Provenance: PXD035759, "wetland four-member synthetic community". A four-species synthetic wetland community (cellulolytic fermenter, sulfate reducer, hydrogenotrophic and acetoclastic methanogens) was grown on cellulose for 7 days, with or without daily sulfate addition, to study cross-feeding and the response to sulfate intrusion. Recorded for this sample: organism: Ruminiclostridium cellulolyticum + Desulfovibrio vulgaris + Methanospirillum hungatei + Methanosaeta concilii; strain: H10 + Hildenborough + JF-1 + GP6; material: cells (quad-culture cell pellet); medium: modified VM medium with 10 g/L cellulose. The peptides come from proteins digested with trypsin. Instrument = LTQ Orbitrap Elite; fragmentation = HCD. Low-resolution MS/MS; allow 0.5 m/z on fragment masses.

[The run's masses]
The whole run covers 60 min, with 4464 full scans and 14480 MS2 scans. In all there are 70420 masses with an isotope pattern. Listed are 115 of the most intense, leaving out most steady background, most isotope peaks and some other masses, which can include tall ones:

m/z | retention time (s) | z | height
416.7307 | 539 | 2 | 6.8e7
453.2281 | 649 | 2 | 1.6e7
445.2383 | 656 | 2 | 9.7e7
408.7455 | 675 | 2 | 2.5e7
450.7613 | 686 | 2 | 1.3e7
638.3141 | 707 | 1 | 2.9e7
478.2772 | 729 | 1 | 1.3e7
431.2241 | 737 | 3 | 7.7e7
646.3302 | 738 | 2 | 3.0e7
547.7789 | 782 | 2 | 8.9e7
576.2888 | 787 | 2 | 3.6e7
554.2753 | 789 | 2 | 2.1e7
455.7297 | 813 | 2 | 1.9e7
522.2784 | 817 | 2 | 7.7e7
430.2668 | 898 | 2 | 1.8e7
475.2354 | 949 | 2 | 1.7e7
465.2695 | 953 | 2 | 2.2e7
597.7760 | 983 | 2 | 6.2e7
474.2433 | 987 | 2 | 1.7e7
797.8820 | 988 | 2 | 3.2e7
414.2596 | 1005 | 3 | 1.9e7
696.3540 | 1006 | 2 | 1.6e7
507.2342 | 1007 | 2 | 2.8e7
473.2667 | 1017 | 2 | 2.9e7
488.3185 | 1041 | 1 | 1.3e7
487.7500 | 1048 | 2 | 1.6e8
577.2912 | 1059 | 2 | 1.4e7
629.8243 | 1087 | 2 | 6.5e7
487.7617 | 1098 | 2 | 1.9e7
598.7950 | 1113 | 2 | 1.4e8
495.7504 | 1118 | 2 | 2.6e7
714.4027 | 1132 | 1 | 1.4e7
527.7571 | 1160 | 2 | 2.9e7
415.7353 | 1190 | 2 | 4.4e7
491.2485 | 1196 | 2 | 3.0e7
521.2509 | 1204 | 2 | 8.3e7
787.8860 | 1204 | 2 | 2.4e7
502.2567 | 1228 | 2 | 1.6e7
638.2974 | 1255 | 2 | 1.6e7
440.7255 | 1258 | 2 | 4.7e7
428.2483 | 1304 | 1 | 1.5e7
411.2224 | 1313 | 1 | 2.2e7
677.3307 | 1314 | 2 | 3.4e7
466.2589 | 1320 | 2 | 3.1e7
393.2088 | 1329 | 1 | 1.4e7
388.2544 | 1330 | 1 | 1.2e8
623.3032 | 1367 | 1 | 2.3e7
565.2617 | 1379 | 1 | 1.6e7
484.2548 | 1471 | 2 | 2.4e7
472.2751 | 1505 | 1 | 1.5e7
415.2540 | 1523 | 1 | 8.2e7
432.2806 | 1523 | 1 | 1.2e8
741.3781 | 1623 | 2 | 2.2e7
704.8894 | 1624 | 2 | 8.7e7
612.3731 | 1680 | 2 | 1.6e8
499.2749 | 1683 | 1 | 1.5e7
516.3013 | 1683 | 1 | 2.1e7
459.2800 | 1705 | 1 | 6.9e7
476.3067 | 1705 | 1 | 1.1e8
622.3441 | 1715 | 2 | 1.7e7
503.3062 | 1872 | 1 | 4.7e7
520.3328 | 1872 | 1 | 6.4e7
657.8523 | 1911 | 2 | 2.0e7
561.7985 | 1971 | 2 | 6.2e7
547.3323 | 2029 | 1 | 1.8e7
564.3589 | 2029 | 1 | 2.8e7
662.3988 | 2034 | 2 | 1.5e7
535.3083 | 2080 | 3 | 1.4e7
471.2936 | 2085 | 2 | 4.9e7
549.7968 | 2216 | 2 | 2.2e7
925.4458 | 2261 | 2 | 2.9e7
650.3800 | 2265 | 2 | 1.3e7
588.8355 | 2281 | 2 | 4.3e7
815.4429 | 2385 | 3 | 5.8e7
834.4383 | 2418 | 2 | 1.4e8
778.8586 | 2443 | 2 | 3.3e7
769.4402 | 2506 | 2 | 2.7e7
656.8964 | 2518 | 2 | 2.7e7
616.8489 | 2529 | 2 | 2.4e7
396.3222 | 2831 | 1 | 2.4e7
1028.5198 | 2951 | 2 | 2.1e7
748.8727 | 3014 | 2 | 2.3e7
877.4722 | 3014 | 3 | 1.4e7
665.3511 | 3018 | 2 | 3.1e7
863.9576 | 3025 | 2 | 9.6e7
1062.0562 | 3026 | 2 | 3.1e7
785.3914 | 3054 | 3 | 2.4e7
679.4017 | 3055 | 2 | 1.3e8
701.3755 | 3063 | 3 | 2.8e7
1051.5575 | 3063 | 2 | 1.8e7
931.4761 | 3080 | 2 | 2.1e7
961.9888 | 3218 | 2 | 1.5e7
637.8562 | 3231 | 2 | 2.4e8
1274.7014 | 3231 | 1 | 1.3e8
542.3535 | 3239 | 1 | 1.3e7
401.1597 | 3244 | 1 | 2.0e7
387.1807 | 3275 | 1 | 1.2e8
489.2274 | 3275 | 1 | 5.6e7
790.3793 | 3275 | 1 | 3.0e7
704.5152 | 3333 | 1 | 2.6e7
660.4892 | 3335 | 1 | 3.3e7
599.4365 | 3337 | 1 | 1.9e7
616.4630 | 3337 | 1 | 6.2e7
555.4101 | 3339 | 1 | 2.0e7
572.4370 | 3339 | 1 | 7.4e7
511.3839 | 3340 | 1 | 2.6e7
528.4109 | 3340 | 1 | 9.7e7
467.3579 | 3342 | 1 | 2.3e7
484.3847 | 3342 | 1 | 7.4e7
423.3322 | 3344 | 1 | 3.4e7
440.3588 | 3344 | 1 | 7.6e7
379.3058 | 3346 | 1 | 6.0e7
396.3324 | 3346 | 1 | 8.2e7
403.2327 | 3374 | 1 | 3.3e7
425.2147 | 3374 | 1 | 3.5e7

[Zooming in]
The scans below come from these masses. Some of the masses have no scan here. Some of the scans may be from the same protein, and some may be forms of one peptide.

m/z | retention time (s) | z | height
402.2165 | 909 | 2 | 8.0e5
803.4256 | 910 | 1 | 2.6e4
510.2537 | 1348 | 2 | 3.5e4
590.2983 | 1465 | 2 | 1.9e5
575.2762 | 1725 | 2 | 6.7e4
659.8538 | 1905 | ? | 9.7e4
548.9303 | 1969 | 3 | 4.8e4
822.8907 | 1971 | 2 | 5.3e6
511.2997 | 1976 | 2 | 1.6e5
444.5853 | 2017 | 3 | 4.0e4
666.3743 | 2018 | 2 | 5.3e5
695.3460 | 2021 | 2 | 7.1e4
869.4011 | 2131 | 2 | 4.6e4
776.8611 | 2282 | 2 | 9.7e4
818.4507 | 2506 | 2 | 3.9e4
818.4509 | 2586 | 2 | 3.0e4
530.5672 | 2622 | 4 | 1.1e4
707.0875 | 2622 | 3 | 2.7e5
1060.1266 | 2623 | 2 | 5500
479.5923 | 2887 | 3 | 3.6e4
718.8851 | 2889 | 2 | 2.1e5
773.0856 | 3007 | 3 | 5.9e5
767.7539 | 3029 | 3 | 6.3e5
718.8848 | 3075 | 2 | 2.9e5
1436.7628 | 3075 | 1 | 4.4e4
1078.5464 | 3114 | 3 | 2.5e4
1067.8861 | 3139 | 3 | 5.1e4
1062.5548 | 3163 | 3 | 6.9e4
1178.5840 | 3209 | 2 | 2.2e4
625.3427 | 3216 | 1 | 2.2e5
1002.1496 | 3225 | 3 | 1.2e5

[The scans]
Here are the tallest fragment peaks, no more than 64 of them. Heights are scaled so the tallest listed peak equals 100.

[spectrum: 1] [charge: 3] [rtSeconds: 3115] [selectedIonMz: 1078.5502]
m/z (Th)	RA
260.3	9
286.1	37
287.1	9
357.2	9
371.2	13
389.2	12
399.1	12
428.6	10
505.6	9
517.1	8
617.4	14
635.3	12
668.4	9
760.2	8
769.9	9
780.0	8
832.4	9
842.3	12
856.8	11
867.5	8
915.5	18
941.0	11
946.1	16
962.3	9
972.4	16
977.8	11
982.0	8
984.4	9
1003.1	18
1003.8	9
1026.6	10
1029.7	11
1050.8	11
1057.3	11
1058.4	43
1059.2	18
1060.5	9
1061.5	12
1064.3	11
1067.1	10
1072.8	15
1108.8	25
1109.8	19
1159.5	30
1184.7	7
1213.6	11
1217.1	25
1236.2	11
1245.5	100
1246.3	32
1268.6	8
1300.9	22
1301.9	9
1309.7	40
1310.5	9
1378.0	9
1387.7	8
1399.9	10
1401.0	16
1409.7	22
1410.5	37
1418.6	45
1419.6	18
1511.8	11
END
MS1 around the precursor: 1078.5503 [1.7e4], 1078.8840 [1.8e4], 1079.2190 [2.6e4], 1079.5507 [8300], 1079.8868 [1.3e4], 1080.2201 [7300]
Ranking: {"DLGIW[Dioxidation]QGDTTGDLM[Oxidation]LGEDLTRAQGAVLVLK": "tentative, 40%"}
From: SLH domain-containing protein (Ccel_3398, B8I1Q1), if the peptide is right
Ions assigned:
ion	m/z
y2	260.3
y16^2	842.3
y17^2	915.5
y18^2	972.4
y19^2	1029.7
y20^2	1058.4
y21^2	1108.8
y23^2	1217.1
y24^2	1245.5
y25^2	1309.7
y26^2	1418.6
y26^3	946.1
b3	286.1
b4	399.1
b5	617.4
b13-17	1387.7
a4	371.2
prec-18^3	1072.8

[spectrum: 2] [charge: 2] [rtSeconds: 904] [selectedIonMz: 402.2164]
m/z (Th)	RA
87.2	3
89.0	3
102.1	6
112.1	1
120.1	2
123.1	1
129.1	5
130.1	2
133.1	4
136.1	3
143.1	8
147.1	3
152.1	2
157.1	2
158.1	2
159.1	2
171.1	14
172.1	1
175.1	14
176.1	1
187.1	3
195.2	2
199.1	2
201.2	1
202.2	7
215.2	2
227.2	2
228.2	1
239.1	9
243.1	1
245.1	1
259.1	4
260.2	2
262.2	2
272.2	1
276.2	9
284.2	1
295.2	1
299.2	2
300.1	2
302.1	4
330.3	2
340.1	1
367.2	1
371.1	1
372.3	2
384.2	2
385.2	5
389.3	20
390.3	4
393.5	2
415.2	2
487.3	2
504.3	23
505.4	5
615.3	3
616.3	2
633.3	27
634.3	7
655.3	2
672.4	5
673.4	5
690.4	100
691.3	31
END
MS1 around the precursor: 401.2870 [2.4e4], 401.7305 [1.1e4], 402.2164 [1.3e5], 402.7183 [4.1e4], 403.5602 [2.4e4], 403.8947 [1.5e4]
Ranking: {"LGEDLTR": "confident, 99%"}
From: SLH domain-containing protein (Ccel_3398, B8I1Q1)
Ions assigned:
ion	m/z
y1	175.1
y2	276.2
y3	389.3
y4	504.3
y5	633.3
y6	690.4
b2	171.1
y1-18	157.1
y2-17	259.1
y3-17	372.3
y5-18	615.3
y6-18	672.4
a2	143.1
y3 iso1	390.3
y4 iso1	505.4
y5 iso1	634.3
y6 iso1	691.3

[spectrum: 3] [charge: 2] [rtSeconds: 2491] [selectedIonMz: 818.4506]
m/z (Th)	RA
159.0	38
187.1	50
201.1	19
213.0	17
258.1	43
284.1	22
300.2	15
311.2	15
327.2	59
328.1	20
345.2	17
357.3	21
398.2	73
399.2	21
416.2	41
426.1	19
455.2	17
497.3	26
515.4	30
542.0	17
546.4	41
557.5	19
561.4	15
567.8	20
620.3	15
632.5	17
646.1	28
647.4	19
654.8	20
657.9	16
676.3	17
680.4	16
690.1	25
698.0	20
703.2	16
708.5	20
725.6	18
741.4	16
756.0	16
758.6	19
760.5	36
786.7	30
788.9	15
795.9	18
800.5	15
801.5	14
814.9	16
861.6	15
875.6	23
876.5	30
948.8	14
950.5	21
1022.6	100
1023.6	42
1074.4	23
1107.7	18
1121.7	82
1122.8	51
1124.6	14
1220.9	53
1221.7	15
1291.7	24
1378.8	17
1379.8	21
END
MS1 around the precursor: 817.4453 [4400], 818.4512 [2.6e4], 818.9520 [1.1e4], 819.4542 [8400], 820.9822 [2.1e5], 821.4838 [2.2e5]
Ranking: {"DAASAVVFDTLTVKAK": "confident, 99%"}
From: SLH domain-containing protein (Ccel_3398, B8I1Q1)
Ions assigned:
ion	m/z
y5	546.4
y7	760.5
y8	875.6
y9	1022.6
y10	1121.7
y10^2	561.4
y11	1220.9
y12	1291.7
y13	1378.8
y13^2	690.1
y14^2	725.6
b2	187.1
b3	258.1
b4	345.2
b5	416.2
b6	515.4
b9	876.5
y2-17	201.1
b4-18	327.2
b5-18	398.2
b6-18	497.3
a2	159.0
b5-18 iso1	399.2
y9 iso1	1023.6
y10 iso1	1122.8

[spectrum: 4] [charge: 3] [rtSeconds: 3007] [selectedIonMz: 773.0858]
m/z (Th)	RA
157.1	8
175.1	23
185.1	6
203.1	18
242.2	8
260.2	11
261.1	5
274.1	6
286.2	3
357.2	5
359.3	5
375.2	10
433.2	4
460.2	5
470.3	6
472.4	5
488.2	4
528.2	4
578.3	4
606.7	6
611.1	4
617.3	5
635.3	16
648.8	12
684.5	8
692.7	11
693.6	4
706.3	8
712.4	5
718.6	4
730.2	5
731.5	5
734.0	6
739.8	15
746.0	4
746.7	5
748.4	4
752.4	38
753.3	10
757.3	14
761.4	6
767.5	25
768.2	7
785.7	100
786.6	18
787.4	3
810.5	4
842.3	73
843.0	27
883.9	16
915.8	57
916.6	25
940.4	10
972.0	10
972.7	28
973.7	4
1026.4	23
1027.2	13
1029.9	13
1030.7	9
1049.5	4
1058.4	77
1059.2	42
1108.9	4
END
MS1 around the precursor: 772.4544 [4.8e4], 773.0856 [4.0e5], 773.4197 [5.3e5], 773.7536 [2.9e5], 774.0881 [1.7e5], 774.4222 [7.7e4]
Ranking: {"TTGDLM[Oxidation]LGEDLTRAQGAVLVLK": "confident, 99%"}
From: SLH domain-containing protein (Ccel_3398, B8I1Q1)
Ions assigned:
ion	m/z
y2	260.2
y3	359.3
y4	472.4
y11^2	578.3
y13^2	692.7
y14^2	757.3
y15^2	785.7
y16^2	842.3
y17^2	915.8
y18^2	972.0
y20^2	1058.4
y21^3	739.8
b2	203.1
b4	375.2
b5	488.2
b6	635.3
b7	748.4
b10	1049.5
b14^2	746.0
b2-18	185.1
b4-18	357.2
b5-18	470.3
b6-18	617.3
b8-18	787.4
a2	175.1
a5	460.2
y19^2 or b20^2	1029.9
prec-18^3	767.5

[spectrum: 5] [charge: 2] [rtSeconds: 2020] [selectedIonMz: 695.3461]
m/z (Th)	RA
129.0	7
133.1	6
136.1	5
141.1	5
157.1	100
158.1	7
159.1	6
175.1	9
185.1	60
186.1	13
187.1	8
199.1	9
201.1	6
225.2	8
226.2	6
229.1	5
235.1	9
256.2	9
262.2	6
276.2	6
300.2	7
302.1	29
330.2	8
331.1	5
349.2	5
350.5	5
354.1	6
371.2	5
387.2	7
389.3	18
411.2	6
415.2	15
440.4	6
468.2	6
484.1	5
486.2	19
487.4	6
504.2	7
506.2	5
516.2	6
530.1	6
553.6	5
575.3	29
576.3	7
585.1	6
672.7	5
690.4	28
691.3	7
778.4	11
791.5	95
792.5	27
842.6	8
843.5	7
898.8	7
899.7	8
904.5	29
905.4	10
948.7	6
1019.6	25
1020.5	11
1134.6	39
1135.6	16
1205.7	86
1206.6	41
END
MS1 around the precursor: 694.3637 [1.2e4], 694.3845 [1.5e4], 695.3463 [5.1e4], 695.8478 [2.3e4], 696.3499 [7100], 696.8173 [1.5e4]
Ranking: {"AIADDITDADLTR": "confident, 99%"}
From: SLH domain-containing protein (Ccel_3398, B8I1Q1)
Ions assigned:
ion	m/z
y1	175.1
y2	276.2
y3	389.3
y4	504.2
y5	575.3
y6	690.4
y7	791.5
y8	904.5
y9	1019.6
y10	1134.6
y11	1205.7
b2	185.1
b3	256.2
b4	371.2
b5	486.2
b5-18	468.2
a2	157.1
y5 iso1	576.3
y6 iso1	691.3
y7 iso1	792.5
y8 iso1	905.4
y9 iso1	1020.5
y10 iso1	1135.6
y11 iso1	1206.6

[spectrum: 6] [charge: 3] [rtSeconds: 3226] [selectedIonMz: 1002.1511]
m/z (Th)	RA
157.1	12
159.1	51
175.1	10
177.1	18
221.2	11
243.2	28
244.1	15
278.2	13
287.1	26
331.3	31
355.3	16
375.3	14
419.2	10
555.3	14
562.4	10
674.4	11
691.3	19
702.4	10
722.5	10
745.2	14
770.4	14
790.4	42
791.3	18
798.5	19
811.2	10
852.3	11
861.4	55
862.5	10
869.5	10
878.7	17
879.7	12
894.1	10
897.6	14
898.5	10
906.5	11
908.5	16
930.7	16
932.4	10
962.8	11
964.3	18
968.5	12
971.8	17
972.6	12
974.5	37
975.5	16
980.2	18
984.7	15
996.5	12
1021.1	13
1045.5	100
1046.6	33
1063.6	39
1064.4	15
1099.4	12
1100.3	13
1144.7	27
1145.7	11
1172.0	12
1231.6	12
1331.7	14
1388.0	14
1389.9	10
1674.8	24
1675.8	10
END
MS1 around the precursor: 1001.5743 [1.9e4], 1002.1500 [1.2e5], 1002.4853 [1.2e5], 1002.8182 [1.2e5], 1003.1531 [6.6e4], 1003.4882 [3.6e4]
Ranking: {"IASFDDADEVPAWAEGWVALAVQEGVMK": "fairly confident, 90%"}
From: SLH domain-containing protein (Ccel_3398, B8I1Q1)
Ions assigned:
ion	m/z
y2	278.2
y6	691.3
y7	790.4
y8	861.4
y9	974.5
y10	1045.5
y11	1144.7
y19^2	1021.1
b4	419.2
b9	964.3
b12	1231.6
b14^2	745.2
b16	1674.8
y6-17	674.4
y16-18^2	878.7
b7-18	702.4
a2	157.1
y18^2 or b18-18^2	971.8
b10 or b20-18^2	1063.6
prec-18^3	996.5
immonium W	159.1
y7 iso1	791.3
y8 iso1	862.5
y9 iso1	975.5
y10 iso1	1046.6
y11 iso1	1145.7
b16 iso1	1675.8

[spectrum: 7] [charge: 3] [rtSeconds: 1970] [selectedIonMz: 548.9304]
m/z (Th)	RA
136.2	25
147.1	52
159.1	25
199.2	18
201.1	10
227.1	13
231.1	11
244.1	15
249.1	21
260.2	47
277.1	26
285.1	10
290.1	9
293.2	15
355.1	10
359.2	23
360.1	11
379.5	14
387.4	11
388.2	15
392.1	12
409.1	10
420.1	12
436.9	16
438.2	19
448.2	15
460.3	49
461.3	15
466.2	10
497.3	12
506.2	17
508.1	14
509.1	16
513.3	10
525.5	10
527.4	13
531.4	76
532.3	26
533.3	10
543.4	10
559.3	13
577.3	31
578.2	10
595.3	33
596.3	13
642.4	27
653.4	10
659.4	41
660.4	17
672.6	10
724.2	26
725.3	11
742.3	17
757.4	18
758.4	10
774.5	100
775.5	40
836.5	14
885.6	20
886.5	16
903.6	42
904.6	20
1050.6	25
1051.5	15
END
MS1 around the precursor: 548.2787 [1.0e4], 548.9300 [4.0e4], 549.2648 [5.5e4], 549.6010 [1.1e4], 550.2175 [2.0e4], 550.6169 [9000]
Ranking: {"ASGSYEFEDQATVLK": "confident, 99%"}
From: SLH domain-containing protein (Ccel_3398, B8I1Q1)
Ions assigned:
ion	m/z
y1	147.1
y2	260.2
y3	359.2
y4	460.3
y5	531.4
y6	659.4
y7	774.5
y8	903.6
y9	1050.6
b2	159.1
b5	466.2
b6	595.3
b7	742.3
y5-18	513.3
y6-17	642.4
y7-17	757.4
b4-18	285.1
b5-18	448.2
b6-18	577.3
immonium Y	136.2
y4 iso1	461.3
y5 iso1	532.3
b6-18 iso1	578.2
b6 iso1	596.3
y6 iso1	660.4
y7-17 iso1	758.4
y7 iso1	775.5
y8 iso1	904.6
y9 iso1	1051.5

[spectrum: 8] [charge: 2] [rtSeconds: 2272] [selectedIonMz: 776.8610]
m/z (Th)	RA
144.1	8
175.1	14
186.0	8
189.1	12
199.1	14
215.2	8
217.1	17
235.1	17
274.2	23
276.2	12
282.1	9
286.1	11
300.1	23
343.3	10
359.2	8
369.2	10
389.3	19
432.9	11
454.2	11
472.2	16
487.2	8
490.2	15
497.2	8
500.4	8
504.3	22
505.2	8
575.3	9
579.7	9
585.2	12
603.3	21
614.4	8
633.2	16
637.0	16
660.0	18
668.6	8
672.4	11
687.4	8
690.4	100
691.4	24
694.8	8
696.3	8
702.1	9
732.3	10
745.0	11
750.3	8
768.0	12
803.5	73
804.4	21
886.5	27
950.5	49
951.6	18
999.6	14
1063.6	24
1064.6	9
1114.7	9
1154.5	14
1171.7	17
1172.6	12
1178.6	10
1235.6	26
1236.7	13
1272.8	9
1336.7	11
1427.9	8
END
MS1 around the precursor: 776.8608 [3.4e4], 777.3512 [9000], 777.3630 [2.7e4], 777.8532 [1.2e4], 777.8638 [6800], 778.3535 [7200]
Compared with scan 2, the neutral mass is about 749.29 Da heavier. Recurring here: scan 2's y1, y2, y3, y4, y5 and y6.
Ranking: {"DTTGDLM[Oxidation]LGEDLTR": "confident, 99%"}
From: SLH domain-containing protein (Ccel_3398, B8I1Q1)
Ions assigned:
ion	m/z
y1	175.1
y2	276.2
y3	389.3
y4	504.3
y5	633.2
y6	690.4
y7	803.5
y8	950.5
y9	1063.6
y10	1178.6
y11	1235.6
y12	1336.7
b2	217.1
b5	490.2
b6	603.3
b7	750.3
y4-17	487.2
y6-18	672.4
b2-18	199.1
b3-18	300.1
b5-18	472.2
b6-18	585.2
b7-18	732.3
a2	189.1
a6	575.3
prec-18^2	768.0
y4 iso1	505.2
y6 iso1	691.4
y7 iso1	804.4
y8 iso1	951.6
y9 iso1	1064.6
y11 iso1	1236.7

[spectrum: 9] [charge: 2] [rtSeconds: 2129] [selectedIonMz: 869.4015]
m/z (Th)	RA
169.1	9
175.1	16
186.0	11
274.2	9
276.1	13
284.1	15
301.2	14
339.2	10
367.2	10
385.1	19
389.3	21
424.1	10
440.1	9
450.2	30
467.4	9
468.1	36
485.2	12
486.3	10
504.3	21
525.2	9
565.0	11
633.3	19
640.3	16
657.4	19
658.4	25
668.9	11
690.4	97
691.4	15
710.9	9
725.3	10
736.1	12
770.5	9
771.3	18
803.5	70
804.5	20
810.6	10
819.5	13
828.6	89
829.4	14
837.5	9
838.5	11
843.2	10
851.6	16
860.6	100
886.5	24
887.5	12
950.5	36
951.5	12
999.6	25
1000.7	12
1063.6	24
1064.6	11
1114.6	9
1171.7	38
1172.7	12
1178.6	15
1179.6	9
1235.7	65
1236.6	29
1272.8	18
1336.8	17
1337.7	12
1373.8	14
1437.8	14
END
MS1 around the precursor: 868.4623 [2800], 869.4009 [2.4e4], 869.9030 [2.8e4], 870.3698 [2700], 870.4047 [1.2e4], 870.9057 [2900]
Compared with scan 8, this peptide measures about 185.08 Da heavier. Recurring here: that scan's y5, y6, y7, y8, y9, y10, y11 and y12.
Ranking: {"QGDTTGDLM[Oxidation]LGEDLTR": "confident, 99%"}
From: SLH domain-containing protein (Ccel_3398, B8I1Q1)
Ions assigned:
ion	m/z
y1	175.1
y2	276.1
y3	389.3
y4	504.3
y5	633.3
y6	690.4
y7	803.5
y8	950.5
y9	1063.6
y10	1178.6
y11	1235.7
y12	1336.8
y12^2	668.9
y13	1437.8
b2	186.0
b3	301.2
b2-17	169.1
b3-17	284.1
b4-17	385.1
b5-18	485.2
b7-17	658.4
b8-18	770.5
b8-17	771.3
prec-18^2	860.6
y6 iso1	691.4
y7 iso1	804.5
y8 iso1	951.5
y9 iso1	1064.6
y10 iso1	1179.6
y11 iso1	1236.6
y12 iso1	1337.7

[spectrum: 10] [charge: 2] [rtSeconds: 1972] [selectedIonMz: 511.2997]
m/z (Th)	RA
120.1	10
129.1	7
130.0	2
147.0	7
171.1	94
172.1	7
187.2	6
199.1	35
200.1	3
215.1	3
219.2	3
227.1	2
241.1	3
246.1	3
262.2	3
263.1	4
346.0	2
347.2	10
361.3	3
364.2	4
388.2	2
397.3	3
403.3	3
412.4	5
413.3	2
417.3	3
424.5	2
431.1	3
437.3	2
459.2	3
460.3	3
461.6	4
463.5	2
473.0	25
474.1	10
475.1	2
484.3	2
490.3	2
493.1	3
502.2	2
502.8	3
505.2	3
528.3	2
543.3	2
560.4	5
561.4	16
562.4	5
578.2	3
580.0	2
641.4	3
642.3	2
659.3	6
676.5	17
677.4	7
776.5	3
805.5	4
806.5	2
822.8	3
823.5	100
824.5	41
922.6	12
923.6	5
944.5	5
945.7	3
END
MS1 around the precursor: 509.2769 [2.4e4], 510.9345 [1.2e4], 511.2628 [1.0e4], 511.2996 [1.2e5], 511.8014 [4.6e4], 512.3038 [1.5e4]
Ranking: {"VVFDTLTVK": "confident, 99%"}
From: SLH domain-containing protein (Ccel_3398, B8I1Q1)
Ions assigned:
ion	m/z
y1	147.0
y2	246.1
y3	347.2
y4	460.3
y5	561.4
y6	676.5
y7	823.5
y8	922.6
b2	199.1
b5	562.4
b7	776.5
y1-18	129.1
y5-18	543.3
y6-17	659.3
y7-18	805.5
a2	171.1
immonium F	120.1
y6 iso1	677.4
y7 iso1	824.5
y8 iso1	923.6

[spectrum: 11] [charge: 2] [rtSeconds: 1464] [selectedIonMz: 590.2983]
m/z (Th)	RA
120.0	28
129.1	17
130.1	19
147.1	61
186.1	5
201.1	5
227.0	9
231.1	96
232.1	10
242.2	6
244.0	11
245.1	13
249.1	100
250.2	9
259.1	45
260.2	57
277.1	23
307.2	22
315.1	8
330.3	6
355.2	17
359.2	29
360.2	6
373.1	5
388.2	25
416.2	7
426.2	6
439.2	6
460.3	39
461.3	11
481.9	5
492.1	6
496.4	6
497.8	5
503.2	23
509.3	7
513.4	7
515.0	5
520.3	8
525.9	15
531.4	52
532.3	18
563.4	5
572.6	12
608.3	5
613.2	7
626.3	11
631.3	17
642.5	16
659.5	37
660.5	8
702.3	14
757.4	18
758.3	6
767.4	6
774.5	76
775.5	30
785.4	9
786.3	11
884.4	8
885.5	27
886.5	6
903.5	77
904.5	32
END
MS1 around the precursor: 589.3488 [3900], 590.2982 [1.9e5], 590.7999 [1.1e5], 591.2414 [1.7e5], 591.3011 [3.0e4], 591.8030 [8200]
Relative to scan 7, the neutral mass is about 465.19 Da lighter. Shared peaks include scan 7's y1, y2, y3, y4, y5, y6, y7 and y8. Shifted by that mass: scan 7's b7 to 277.1 (b2 here).
Ranking: {"EFEDQATVLK": "confident, 99%"}
From: SLH domain-containing protein (Ccel_3398, B8I1Q1)
Ions assigned:
ion	m/z
y1	147.1
y2	260.2
y3	359.2
y4	460.3
y5	531.4
y6	659.5
y6^2	330.3
y7	774.5
y8	903.5
y9^2	525.9
b2	277.1
y1-18	129.1
y1-17	130.1
y2-18	242.2
y5-18	513.4
y6-17	642.5
y7-17	757.4
y8-18	885.5
b2-18	259.1
b3-18	388.2
b4-18	503.2
b5-18	631.3
b6-18	702.3
a2	249.1
immonium F	120.0
y3 iso1	360.2
y4 iso1	461.3
y5 iso1	532.3
y6 iso1	660.5
y7-17 iso1	758.3
y7 iso1	775.5
y8 iso1	904.5

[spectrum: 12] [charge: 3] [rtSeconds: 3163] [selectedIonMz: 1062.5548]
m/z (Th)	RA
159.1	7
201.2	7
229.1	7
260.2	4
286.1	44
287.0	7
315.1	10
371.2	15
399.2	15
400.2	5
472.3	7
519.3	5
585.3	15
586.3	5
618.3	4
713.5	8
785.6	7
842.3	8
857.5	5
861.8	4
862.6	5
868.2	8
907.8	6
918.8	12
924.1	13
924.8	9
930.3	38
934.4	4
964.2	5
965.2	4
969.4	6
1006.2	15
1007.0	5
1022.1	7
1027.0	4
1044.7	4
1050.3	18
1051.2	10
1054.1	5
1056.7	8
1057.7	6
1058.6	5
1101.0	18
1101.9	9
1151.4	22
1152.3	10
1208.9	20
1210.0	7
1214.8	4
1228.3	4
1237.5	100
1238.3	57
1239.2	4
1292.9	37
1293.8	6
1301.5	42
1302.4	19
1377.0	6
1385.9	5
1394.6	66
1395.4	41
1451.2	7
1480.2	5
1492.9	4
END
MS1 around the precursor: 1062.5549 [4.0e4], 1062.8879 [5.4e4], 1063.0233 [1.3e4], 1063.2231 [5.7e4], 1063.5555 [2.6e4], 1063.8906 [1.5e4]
Compared with scan 4, this peptide measures about 868.41 Da heavier. Recurring here: scan 4's y2, y4, y15^2 and y16^2.
Ranking: {"DLGIWQGDTTGDLMLGEDLTRAQGAVLVLK": "confident, 99%"}
From: SLH domain-containing protein (Ccel_3398, B8I1Q1)
Ions assigned:
ion	m/z
y2	260.2
y4	472.3
y15^2	785.6
y16^2	842.3
y17^2	907.8
y18^2	964.2
y20^2	1050.3
y21^2	1101.0
y22^2	1151.4
y23^2	1208.9
y24^2	1237.5
y25^2	1301.5
y26^2	1394.6
y26^3	930.3
b2	229.1
b3	286.1
b4	399.2
b5	585.3
b6	713.5
y24-18^2	1228.3
b9-17	969.4
a2	201.2
a4	371.2
b8-17 or y25^3	868.2
prec-18^3	1056.7
immonium W	159.1
b4 iso1	400.2
b5 iso1	586.3

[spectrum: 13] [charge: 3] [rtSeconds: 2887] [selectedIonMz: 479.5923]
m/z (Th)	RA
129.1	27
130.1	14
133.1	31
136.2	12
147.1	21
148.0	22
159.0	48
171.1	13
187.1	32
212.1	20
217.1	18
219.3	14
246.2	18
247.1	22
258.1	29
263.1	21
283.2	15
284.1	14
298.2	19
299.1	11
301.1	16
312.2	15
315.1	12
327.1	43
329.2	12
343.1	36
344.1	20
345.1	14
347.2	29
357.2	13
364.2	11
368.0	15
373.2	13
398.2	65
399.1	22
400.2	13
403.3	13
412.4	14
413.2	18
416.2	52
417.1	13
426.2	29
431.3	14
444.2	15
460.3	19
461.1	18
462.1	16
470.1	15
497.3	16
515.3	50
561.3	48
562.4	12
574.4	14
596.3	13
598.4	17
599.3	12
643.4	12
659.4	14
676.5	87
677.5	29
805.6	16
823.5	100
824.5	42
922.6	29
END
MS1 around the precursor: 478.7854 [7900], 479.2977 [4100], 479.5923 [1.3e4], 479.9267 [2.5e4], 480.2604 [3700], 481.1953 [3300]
Relative to scan 3, the neutral mass is about 199.13 Da lighter. Shared peaks include scan 3's b2, b3, b5 and b6. Shifted by that mass: that scan's y5 to 347.2 (y3 here), y7 to 561.3 (y5 here), y8 to 676.5 (y6 here), y9 to 823.5 (y7 here), y10 to 922.6 (y8 here).
Ranking: {"DAASAVVFDTLTVK": "confident, 99%"}
From: SLH domain-containing protein (Ccel_3398, B8I1Q1)
Ions assigned:
ion	m/z
y1	147.1
y2	246.2
y3	347.2
y4	460.3
y5	561.3
y6	676.5
y7	823.5
y7^2	412.4
y8	922.6
b2	187.1
b3	258.1
b5	416.2
b6	515.3
y1-18	129.1
y3-18	329.2
y6-17	659.4
b4-18	327.1
b5-18	398.2
b6-18	497.3
a2	159.0
b12^2 or b7-18	596.3
b5-18 iso1	399.1
b5 iso1	417.1
y5 iso1	562.4
y6 iso1	677.5
y7 iso1	824.5

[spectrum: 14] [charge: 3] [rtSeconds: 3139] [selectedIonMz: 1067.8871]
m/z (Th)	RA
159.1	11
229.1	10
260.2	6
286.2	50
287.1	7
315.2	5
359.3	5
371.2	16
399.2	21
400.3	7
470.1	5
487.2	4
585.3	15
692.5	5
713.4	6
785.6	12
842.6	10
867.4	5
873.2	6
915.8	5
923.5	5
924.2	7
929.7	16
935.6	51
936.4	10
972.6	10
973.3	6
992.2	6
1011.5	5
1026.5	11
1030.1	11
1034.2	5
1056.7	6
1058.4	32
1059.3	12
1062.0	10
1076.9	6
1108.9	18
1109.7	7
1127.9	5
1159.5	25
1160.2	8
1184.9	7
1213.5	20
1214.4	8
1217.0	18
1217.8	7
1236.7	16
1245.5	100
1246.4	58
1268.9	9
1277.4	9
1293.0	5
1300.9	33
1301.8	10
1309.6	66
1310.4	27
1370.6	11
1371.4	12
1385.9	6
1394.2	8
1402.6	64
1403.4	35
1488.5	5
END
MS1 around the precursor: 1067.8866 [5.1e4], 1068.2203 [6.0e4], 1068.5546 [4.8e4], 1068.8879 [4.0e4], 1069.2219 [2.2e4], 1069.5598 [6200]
Relative to scan 12, the neutral mass is about 16.00 Da heavier. Shared peaks include that scan's b2, b3, b4, b5, b6, y2 and y15^2. Moved by the same mass, divided by the ion's charge: scan 12's y17^2 to 915.8, y20^2 to 1058.4, y21^2 to 1108.9, y22^2 to 1159.5, y23^2 to 1217.0.
Ranking: {"DLGIWQGDTTGDLM[Oxidation]LGEDLTRAQGAVLVLK": "confident, 99%"}
From: SLH domain-containing protein (Ccel_3398, B8I1Q1)
Ions assigned:
ion	m/z
y2	260.2
y3	359.3
y12	1268.9
y13^2	692.5
y15^2	785.6
y17^2	915.8
y20^2	1058.4
y21^2	1108.9
y22^2	1159.5
y23^2	1217.0
y24^2	1245.5
y25^2	1309.6
y26^2	1402.6
y26^3	935.6
y28^3	992.2
b2	229.1
b3	286.2
b4	399.2
b5	585.3
b6	713.4
a4	371.2
prec-18^3	1062.0
immonium W	159.1
b4 iso1	400.3

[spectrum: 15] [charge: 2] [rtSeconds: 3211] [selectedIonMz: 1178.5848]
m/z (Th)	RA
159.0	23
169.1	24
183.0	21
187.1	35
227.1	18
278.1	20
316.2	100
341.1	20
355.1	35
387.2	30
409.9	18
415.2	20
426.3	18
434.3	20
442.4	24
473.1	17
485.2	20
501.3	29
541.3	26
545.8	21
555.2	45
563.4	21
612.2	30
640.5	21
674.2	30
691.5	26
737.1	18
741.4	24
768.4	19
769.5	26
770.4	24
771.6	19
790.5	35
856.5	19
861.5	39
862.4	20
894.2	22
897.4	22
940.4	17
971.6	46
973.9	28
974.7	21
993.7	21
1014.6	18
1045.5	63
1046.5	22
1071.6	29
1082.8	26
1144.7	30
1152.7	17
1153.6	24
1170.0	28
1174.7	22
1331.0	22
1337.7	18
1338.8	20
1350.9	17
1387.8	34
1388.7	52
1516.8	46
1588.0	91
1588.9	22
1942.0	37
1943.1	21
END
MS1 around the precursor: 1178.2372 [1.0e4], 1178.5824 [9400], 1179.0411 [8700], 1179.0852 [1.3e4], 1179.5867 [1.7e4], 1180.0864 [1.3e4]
Relative to scan 6, the neutral mass is about 648.28 Da lighter. Shared peaks include that scan's y2, y6, y7, y8, y10 and y11. Shifted by that mass: that scan's b9 to 316.2 (b3 here).
Ranking: {"ADEVPAWAEGWVALAVQEGVMK": "confident, 99%"}
From: SLH domain-containing protein (Ccel_3398, B8I1Q1)
Ions assigned:
ion	m/z
y2	278.1
y4	434.3
y5	563.4
y6	691.5
y7	790.5
y8	861.5
y10	1045.5
y11	1144.7
y12	1331.0
y13	1387.8
y14	1516.8
y15	1588.0
y18	1942.0
y18^2	971.6
b2	187.1
b3	316.2
b4	415.2
b7	769.5
b2-18	169.1
a4	387.2
a7	741.4
prec-18^2	1170.0
y8 iso1	862.4
y10 iso1	1046.5
y15 iso1	1588.9
y18 iso1	1943.1

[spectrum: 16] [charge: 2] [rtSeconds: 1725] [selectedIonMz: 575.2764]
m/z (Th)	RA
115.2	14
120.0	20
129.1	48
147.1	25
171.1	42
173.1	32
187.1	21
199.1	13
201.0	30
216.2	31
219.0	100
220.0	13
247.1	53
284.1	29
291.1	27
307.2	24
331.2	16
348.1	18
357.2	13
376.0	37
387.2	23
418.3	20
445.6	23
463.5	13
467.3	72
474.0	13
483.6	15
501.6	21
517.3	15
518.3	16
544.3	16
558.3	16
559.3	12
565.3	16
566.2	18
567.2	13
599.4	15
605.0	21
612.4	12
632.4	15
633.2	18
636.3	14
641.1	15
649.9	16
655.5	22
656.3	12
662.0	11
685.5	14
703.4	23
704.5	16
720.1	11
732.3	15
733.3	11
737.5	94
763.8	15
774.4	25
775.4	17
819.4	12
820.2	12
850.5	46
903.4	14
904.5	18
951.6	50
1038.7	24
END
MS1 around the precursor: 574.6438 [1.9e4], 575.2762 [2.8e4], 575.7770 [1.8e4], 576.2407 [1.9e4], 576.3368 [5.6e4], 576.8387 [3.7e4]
Ranking: {"DMEAADVSKIA": "confident, 99%"}
From: SLH domain-containing protein (Ccel_3398, B8I1Q1)
Ions assigned:
ion	m/z
y3	331.2
y4	418.3
y5	517.3
y6	632.4
y7	703.4
y8	774.4
y9	903.4
b2	247.1
b3	376.0
b5	518.3
b6	633.2
b7	732.3
b8	819.4
a2	219.0
a3	348.1
prec-18^2	566.2

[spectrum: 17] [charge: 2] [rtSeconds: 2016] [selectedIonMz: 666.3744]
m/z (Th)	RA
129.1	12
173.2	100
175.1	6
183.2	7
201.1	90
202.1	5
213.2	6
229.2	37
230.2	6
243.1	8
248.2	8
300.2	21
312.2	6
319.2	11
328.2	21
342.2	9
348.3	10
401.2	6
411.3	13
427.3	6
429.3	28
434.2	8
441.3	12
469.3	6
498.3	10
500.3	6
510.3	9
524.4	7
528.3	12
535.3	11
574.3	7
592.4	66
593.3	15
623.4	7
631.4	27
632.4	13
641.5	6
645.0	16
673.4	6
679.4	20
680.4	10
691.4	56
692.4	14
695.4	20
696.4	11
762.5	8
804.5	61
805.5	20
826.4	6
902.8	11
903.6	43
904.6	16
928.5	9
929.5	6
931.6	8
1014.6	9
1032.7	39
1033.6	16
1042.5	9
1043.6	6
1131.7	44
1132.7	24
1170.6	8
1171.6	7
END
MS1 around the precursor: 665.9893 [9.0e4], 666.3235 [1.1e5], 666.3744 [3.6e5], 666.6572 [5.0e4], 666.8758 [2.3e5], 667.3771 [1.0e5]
Ranking: {"TVVEVLVGTDATK": "confident, 99%"}
From: SLH domain-containing protein (Ccel_3398, B8I1Q1)
Ions assigned:
ion	m/z
y2	248.2
y3	319.2
y4	434.2
y5	535.3
y6	592.4
y7	691.4
y8	804.5
y9	903.6
y10	1032.7
y11	1131.7
b2	201.1
b3	300.2
b4	429.3
b5	528.3
b6	641.5
y1-18	129.1
y6-18	574.3
y7-18	673.4
y10-18	1014.6
b2-18	183.2
b4-18	411.3
b5-18	510.3
b6-18	623.4
a2	173.2
a4	401.2
a5	500.3
y6 iso1	593.3
y7 iso1	692.4
y8 iso1	805.5
y9 iso1	904.6
y10 iso1	1033.6
y11 iso1	1132.7

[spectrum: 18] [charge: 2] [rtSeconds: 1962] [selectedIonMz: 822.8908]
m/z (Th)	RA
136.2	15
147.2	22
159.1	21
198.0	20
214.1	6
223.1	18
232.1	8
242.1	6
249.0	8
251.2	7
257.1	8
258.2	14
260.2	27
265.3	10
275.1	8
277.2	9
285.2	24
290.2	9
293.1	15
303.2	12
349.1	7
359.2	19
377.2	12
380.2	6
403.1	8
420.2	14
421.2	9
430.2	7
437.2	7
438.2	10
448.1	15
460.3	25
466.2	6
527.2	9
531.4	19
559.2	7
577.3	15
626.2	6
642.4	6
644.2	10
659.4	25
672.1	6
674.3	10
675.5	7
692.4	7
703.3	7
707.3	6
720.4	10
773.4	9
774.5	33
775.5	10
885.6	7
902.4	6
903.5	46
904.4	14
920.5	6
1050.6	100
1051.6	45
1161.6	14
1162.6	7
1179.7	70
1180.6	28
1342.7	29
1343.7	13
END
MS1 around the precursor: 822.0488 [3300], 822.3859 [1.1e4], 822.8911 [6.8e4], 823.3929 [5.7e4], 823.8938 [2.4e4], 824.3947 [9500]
Same neutral mass as scan 7, at another charge and at about the same time. Shared peaks include that scan's y2, y3, y4, y5, y6, y7, y8 and y9.
Ranking: {"ASGSYEFEDQATVLK": "confident, 99%"}
From: SLH domain-containing protein (Ccel_3398, B8I1Q1)
Ions assigned:
ion	m/z
y1	147.2
y2	260.2
y3	359.2
y4	460.3
y5	531.4
y6	659.4
y7	774.5
y8	903.5
y9	1050.6
y10	1179.7
y11	1342.7
y11^2	672.1
b2	159.1
b4	303.2
b5	466.2
y2-18	242.1
y6-17	642.4
y8-18	885.6
y10-18	1161.6
b3-18	198.0
b4-18	285.2
b5-18	448.1
b6-18	577.3
a4	275.1
a5	438.2
immonium Y	136.2
y7 iso1	775.5
y8 iso1	904.4
y9 iso1	1051.6
y10 iso1	1180.6
y11 iso1	1343.7

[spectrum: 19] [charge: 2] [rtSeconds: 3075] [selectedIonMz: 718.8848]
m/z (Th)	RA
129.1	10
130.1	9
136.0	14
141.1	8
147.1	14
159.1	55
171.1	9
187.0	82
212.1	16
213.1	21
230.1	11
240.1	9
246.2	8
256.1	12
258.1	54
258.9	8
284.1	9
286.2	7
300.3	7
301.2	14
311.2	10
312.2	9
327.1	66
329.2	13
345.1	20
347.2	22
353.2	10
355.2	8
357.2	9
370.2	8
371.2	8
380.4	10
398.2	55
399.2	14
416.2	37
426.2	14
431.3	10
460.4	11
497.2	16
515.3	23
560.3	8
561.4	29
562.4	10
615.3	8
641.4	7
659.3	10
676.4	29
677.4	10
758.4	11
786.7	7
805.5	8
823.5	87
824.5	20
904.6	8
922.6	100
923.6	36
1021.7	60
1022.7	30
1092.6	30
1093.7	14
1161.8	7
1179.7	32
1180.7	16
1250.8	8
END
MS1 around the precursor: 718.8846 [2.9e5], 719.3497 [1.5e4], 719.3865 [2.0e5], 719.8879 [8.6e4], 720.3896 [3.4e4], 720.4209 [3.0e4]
Same neutral mass as scan 13, at another charge, but 3 min later. The peaks in common include scan 13's y1, y2, y3, y4, y5, y6, y7 and y8.
Ranking: {"DAASAVVFDTLTVK": "confident, 99%"}
From: SLH domain-containing protein (Ccel_3398, B8I1Q1)
Ions assigned:
ion	m/z
y1	147.1
y2	246.2
y3	347.2
y4	460.4
y5	561.4
y6	676.4
y7	823.5
y8	922.6
y9	1021.7
y10	1092.6
y11	1179.7
y12	1250.8
b2	187.0
b3	258.1
b4	345.1
b5	416.2
b6	515.3
y1-18	129.1
y3-18	329.2
y6-17	659.3
y7-18	805.5
y11-18	1161.8
b3-18	240.1
b4-18	327.1
b5-18	398.2
b6-18	497.2
a2	159.1
a3	230.1
b5-18 iso1	399.2
y5 iso1	562.4
y6 iso1	677.4
y7 iso1	824.5
y8 iso1	923.6
y9 iso1	1022.7
y10 iso1	1093.7
y11 iso1	1180.7

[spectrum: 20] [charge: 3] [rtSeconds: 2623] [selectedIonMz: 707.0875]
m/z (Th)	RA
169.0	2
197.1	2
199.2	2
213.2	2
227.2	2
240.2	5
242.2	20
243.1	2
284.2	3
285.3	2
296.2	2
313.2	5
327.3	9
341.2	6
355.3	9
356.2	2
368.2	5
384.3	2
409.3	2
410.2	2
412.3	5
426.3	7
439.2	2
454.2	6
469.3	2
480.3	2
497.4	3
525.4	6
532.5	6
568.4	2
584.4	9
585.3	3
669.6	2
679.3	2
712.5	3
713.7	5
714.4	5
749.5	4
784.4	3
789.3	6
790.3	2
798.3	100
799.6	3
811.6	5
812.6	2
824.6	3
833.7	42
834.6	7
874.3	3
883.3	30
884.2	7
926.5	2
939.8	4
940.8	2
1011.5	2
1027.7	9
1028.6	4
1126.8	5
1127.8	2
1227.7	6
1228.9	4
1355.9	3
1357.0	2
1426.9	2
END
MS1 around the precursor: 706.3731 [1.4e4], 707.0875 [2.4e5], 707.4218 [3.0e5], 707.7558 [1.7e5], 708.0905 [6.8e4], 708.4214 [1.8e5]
Ranking: {"AGLIVAPAAQTVTDVKPLNLK": "confident, 99%"}
From: SLH domain-containing protein (Ccel_3398, B8I1Q1)
Ions assigned:
ion	m/z
y5	584.4
y6	712.5
y7	811.6
y9	1027.7
y10	1126.8
y11	1227.7
y12	1355.9
y13	1426.9
y14^2	749.5
y15^2	798.3
y16^2	833.7
y17^2	883.3
y18^2	939.8
b3	242.2
b4	355.3
b5	454.2
b6	525.4
y4-18	469.3
y16-18^2	824.6
a4	327.3
y5 iso1	585.3
y7 iso1	812.6
y9 iso1	1028.6
y10 iso1	1127.8
y11 iso1	1228.9
y12 iso1	1357.0

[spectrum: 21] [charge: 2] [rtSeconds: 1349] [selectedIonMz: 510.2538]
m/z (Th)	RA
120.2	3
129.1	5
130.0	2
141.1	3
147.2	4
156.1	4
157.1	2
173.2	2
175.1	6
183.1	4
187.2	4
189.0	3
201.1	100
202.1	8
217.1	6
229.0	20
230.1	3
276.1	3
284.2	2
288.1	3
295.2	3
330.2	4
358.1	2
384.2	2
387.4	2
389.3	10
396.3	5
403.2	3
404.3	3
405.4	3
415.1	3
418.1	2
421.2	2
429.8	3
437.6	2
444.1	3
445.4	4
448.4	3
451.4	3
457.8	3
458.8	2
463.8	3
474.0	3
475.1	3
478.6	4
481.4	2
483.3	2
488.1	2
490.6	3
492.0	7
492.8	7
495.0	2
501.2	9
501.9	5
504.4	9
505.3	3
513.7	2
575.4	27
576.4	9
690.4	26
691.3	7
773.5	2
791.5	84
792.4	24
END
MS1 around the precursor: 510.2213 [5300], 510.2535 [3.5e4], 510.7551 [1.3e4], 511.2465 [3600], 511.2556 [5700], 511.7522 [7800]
Against scan 5, the neutral mass is about 370.18 Da lighter. Recurring here: scan 5's y1, y2, y3, y4, y5, y6 and y7.
Ranking: {"DITDADLTR": "confident, 99%"}
From: SLH domain-containing protein (Ccel_3398, B8I1Q1)
Ions assigned:
ion	m/z
y1	175.1
y2	276.1
y3	389.3
y4	504.4
y5	575.4
y6	690.4
y7	791.5
b2	229.0
b3	330.2
a2	201.1
prec-18^2	501.2
y4 iso1	505.3
y5 iso1	576.4
y6 iso1	691.3
y7 iso1	792.4

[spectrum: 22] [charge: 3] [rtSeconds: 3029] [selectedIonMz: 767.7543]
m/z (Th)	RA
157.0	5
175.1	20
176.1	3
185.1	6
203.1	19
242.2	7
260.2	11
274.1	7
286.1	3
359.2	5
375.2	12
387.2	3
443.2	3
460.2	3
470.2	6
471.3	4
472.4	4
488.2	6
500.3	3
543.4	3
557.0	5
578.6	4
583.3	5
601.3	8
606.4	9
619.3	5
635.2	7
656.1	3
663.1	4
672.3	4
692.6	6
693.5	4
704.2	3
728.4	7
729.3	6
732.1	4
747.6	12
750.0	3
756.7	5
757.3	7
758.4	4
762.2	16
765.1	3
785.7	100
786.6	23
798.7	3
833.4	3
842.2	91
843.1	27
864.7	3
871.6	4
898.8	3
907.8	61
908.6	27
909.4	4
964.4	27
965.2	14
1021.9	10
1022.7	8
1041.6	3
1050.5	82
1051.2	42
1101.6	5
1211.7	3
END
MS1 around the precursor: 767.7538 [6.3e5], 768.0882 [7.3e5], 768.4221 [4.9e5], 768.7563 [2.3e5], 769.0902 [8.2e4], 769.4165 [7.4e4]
Against scan 4, this peptide measures about 15.99 Da lighter. Shared peaks include that scan's b4, b5, y3, y4, y11^2, y13^2, y15^2 and y16^2. Shifted by that mass, divided by the ion's charge: scan 4's b6 to 619.3, y17^2 to 907.8, y18^2 to 964.4, y20^2 to 1050.5.
Ranking: {"TTGDLMLGEDLTRAQGAVLVLK": "confident, 99%"}
From: SLH domain-containing protein (Ccel_3398, B8I1Q1)
Ions assigned:
ion	m/z
y3	359.2
y4	472.4
y11^2	578.6
y12^2	635.2
y13^2	692.6
y15^2	785.7
y16^2	842.2
y17^2	907.8
y18^2	964.4
y20^2	1050.5
b2	203.1
b4	375.2
b5	488.2
b6	619.3
b2-18	185.1
b5-18	470.2
b6-18	601.3
a2	175.1
y2 or b3	260.2
y19^2 or b20^2	1021.9

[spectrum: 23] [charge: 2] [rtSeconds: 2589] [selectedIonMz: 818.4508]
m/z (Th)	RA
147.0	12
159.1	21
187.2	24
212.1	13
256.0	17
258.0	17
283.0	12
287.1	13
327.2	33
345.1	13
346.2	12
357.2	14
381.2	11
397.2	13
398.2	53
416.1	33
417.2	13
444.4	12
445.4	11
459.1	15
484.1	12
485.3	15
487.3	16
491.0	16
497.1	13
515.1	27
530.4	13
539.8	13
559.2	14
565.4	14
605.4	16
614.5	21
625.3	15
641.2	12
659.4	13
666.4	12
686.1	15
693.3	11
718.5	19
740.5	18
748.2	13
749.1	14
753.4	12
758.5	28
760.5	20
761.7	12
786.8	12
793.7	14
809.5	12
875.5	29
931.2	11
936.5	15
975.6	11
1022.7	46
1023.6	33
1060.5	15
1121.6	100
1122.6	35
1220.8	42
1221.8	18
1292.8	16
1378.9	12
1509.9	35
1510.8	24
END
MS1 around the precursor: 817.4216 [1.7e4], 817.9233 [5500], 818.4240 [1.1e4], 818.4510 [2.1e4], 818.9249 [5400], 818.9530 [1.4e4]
Same precursor as scan 3, but 2 min later. Recurring here: that scan's b5, b6, y7, y8, y9, y10, y11 and y13.
Ranking: {"DAASAVVFDTLTVKAK": "confident, 99%"}
From: SLH domain-containing protein (Ccel_3398, B8I1Q1)
Ions assigned:
ion	m/z
y1	147.0
y6	659.4
y7	760.5
y8	875.5
y9	1022.7
y10	1121.6
y11	1220.8
y13	1378.9
b2	187.2
b3	258.0
b4	345.1
b5	416.1
b6	515.1
b7	614.5
b4-18	327.2
b5-18	398.2
b6-18	497.1
a2	159.1
a6	487.3
prec-18^2	809.5
y7 iso1	761.7
y9 iso1	1023.6
y10 iso1	1122.6
y11 iso1	1221.8

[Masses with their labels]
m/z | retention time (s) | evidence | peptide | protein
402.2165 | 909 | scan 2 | LGEDLTR | SLH domain-containing protein (B8I1Q1)
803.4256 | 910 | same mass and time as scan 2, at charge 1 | LGEDLTR | SLH domain-containing protein (B8I1Q1)
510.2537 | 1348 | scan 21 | DITDADLTR | SLH domain-containing protein (B8I1Q1)
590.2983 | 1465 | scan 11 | EFEDQATVLK | SLH domain-containing protein (B8I1Q1)
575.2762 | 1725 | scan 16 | DMEAADVSKIA | SLH domain-containing protein (B8I1Q1)
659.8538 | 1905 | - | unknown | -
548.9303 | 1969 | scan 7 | ASGSYEFEDQATVLK | SLH domain-containing protein (B8I1Q1)
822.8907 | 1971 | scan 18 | ASGSYEFEDQATVLK | SLH domain-containing protein (B8I1Q1)
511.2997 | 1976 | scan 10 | VVFDTLTVK | SLH domain-containing protein (B8I1Q1)
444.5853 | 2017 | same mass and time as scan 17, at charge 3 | TVVEVLVGTDATK | SLH domain-containing protein (B8I1Q1)
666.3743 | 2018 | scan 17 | TVVEVLVGTDATK | SLH domain-containing protein (B8I1Q1)
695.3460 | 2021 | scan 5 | AIADDITDADLTR | SLH domain-containing protein (B8I1Q1)
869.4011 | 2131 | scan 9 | QGDTTGDLM[Oxidation]LGEDLTR | SLH domain-containing protein (B8I1Q1)
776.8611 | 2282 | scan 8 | DTTGDLM[Oxidation]LGEDLTR | SLH domain-containing protein (B8I1Q1)
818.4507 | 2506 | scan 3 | DAASAVVFDTLTVKAK | SLH domain-containing protein (B8I1Q1)
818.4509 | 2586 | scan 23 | DAASAVVFDTLTVKAK | SLH domain-containing protein (B8I1Q1)
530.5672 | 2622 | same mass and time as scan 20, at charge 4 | AGLIVAPAAQTVTDVKPLNLK | SLH domain-containing protein (B8I1Q1)
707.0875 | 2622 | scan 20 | AGLIVAPAAQTVTDVKPLNLK | SLH domain-containing protein (B8I1Q1)
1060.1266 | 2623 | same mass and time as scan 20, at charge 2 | AGLIVAPAAQTVTDVKPLNLK | SLH domain-containing protein (B8I1Q1)
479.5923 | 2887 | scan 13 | DAASAVVFDTLTVK | SLH domain-containing protein (B8I1Q1)
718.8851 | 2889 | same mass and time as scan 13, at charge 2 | DAASAVVFDTLTVK | SLH domain-containing protein (B8I1Q1)
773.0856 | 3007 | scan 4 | TTGDLM[Oxidation]LGEDLTRAQGAVLVLK | SLH domain-containing protein (B8I1Q1)
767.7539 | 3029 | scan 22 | TTGDLMLGEDLTRAQGAVLVLK | SLH domain-containing protein (B8I1Q1)
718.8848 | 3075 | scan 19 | DAASAVVFDTLTVK | SLH domain-containing protein (B8I1Q1)
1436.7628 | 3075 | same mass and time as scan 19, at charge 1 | DAASAVVFDTLTVK | SLH domain-containing protein (B8I1Q1)
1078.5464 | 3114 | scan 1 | DLGIW[Dioxidation]QGDTTGDLM[Oxidation]LGEDLTRAQGAVLVLK (only a guess) | SLH domain-containing protein (B8I1Q1), if the peptide is right
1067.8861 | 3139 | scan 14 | DLGIWQGDTTGDLM[Oxidation]LGEDLTRAQGAVLVLK | SLH domain-containing protein (B8I1Q1)
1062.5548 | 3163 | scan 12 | DLGIWQGDTTGDLMLGEDLTRAQGAVLVLK | SLH domain-containing protein (B8I1Q1)
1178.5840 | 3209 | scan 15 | ADEVPAWAEGWVALAVQEGVMK | SLH domain-containing protein (B8I1Q1)
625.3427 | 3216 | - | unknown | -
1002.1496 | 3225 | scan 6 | IASFDDADEVPAWAEGWVALAVQEGVMK | SLH domain-containing protein (B8I1Q1)

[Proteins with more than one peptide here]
- Scans 2, 3, 4, 5, 6, 7, 8, 9, 10, 11, 12, 13, 14, 15, 16, 17, 18, 19, 20, 21, 22 and 23: 17 peptides of SLH domain-containing protein (Ccel_3398, B8I1Q1). These scans cover residues 27-71, 80-116, 167-195, 200-212 and 219-239 of its 974 residues. Scan 1 may belong here too.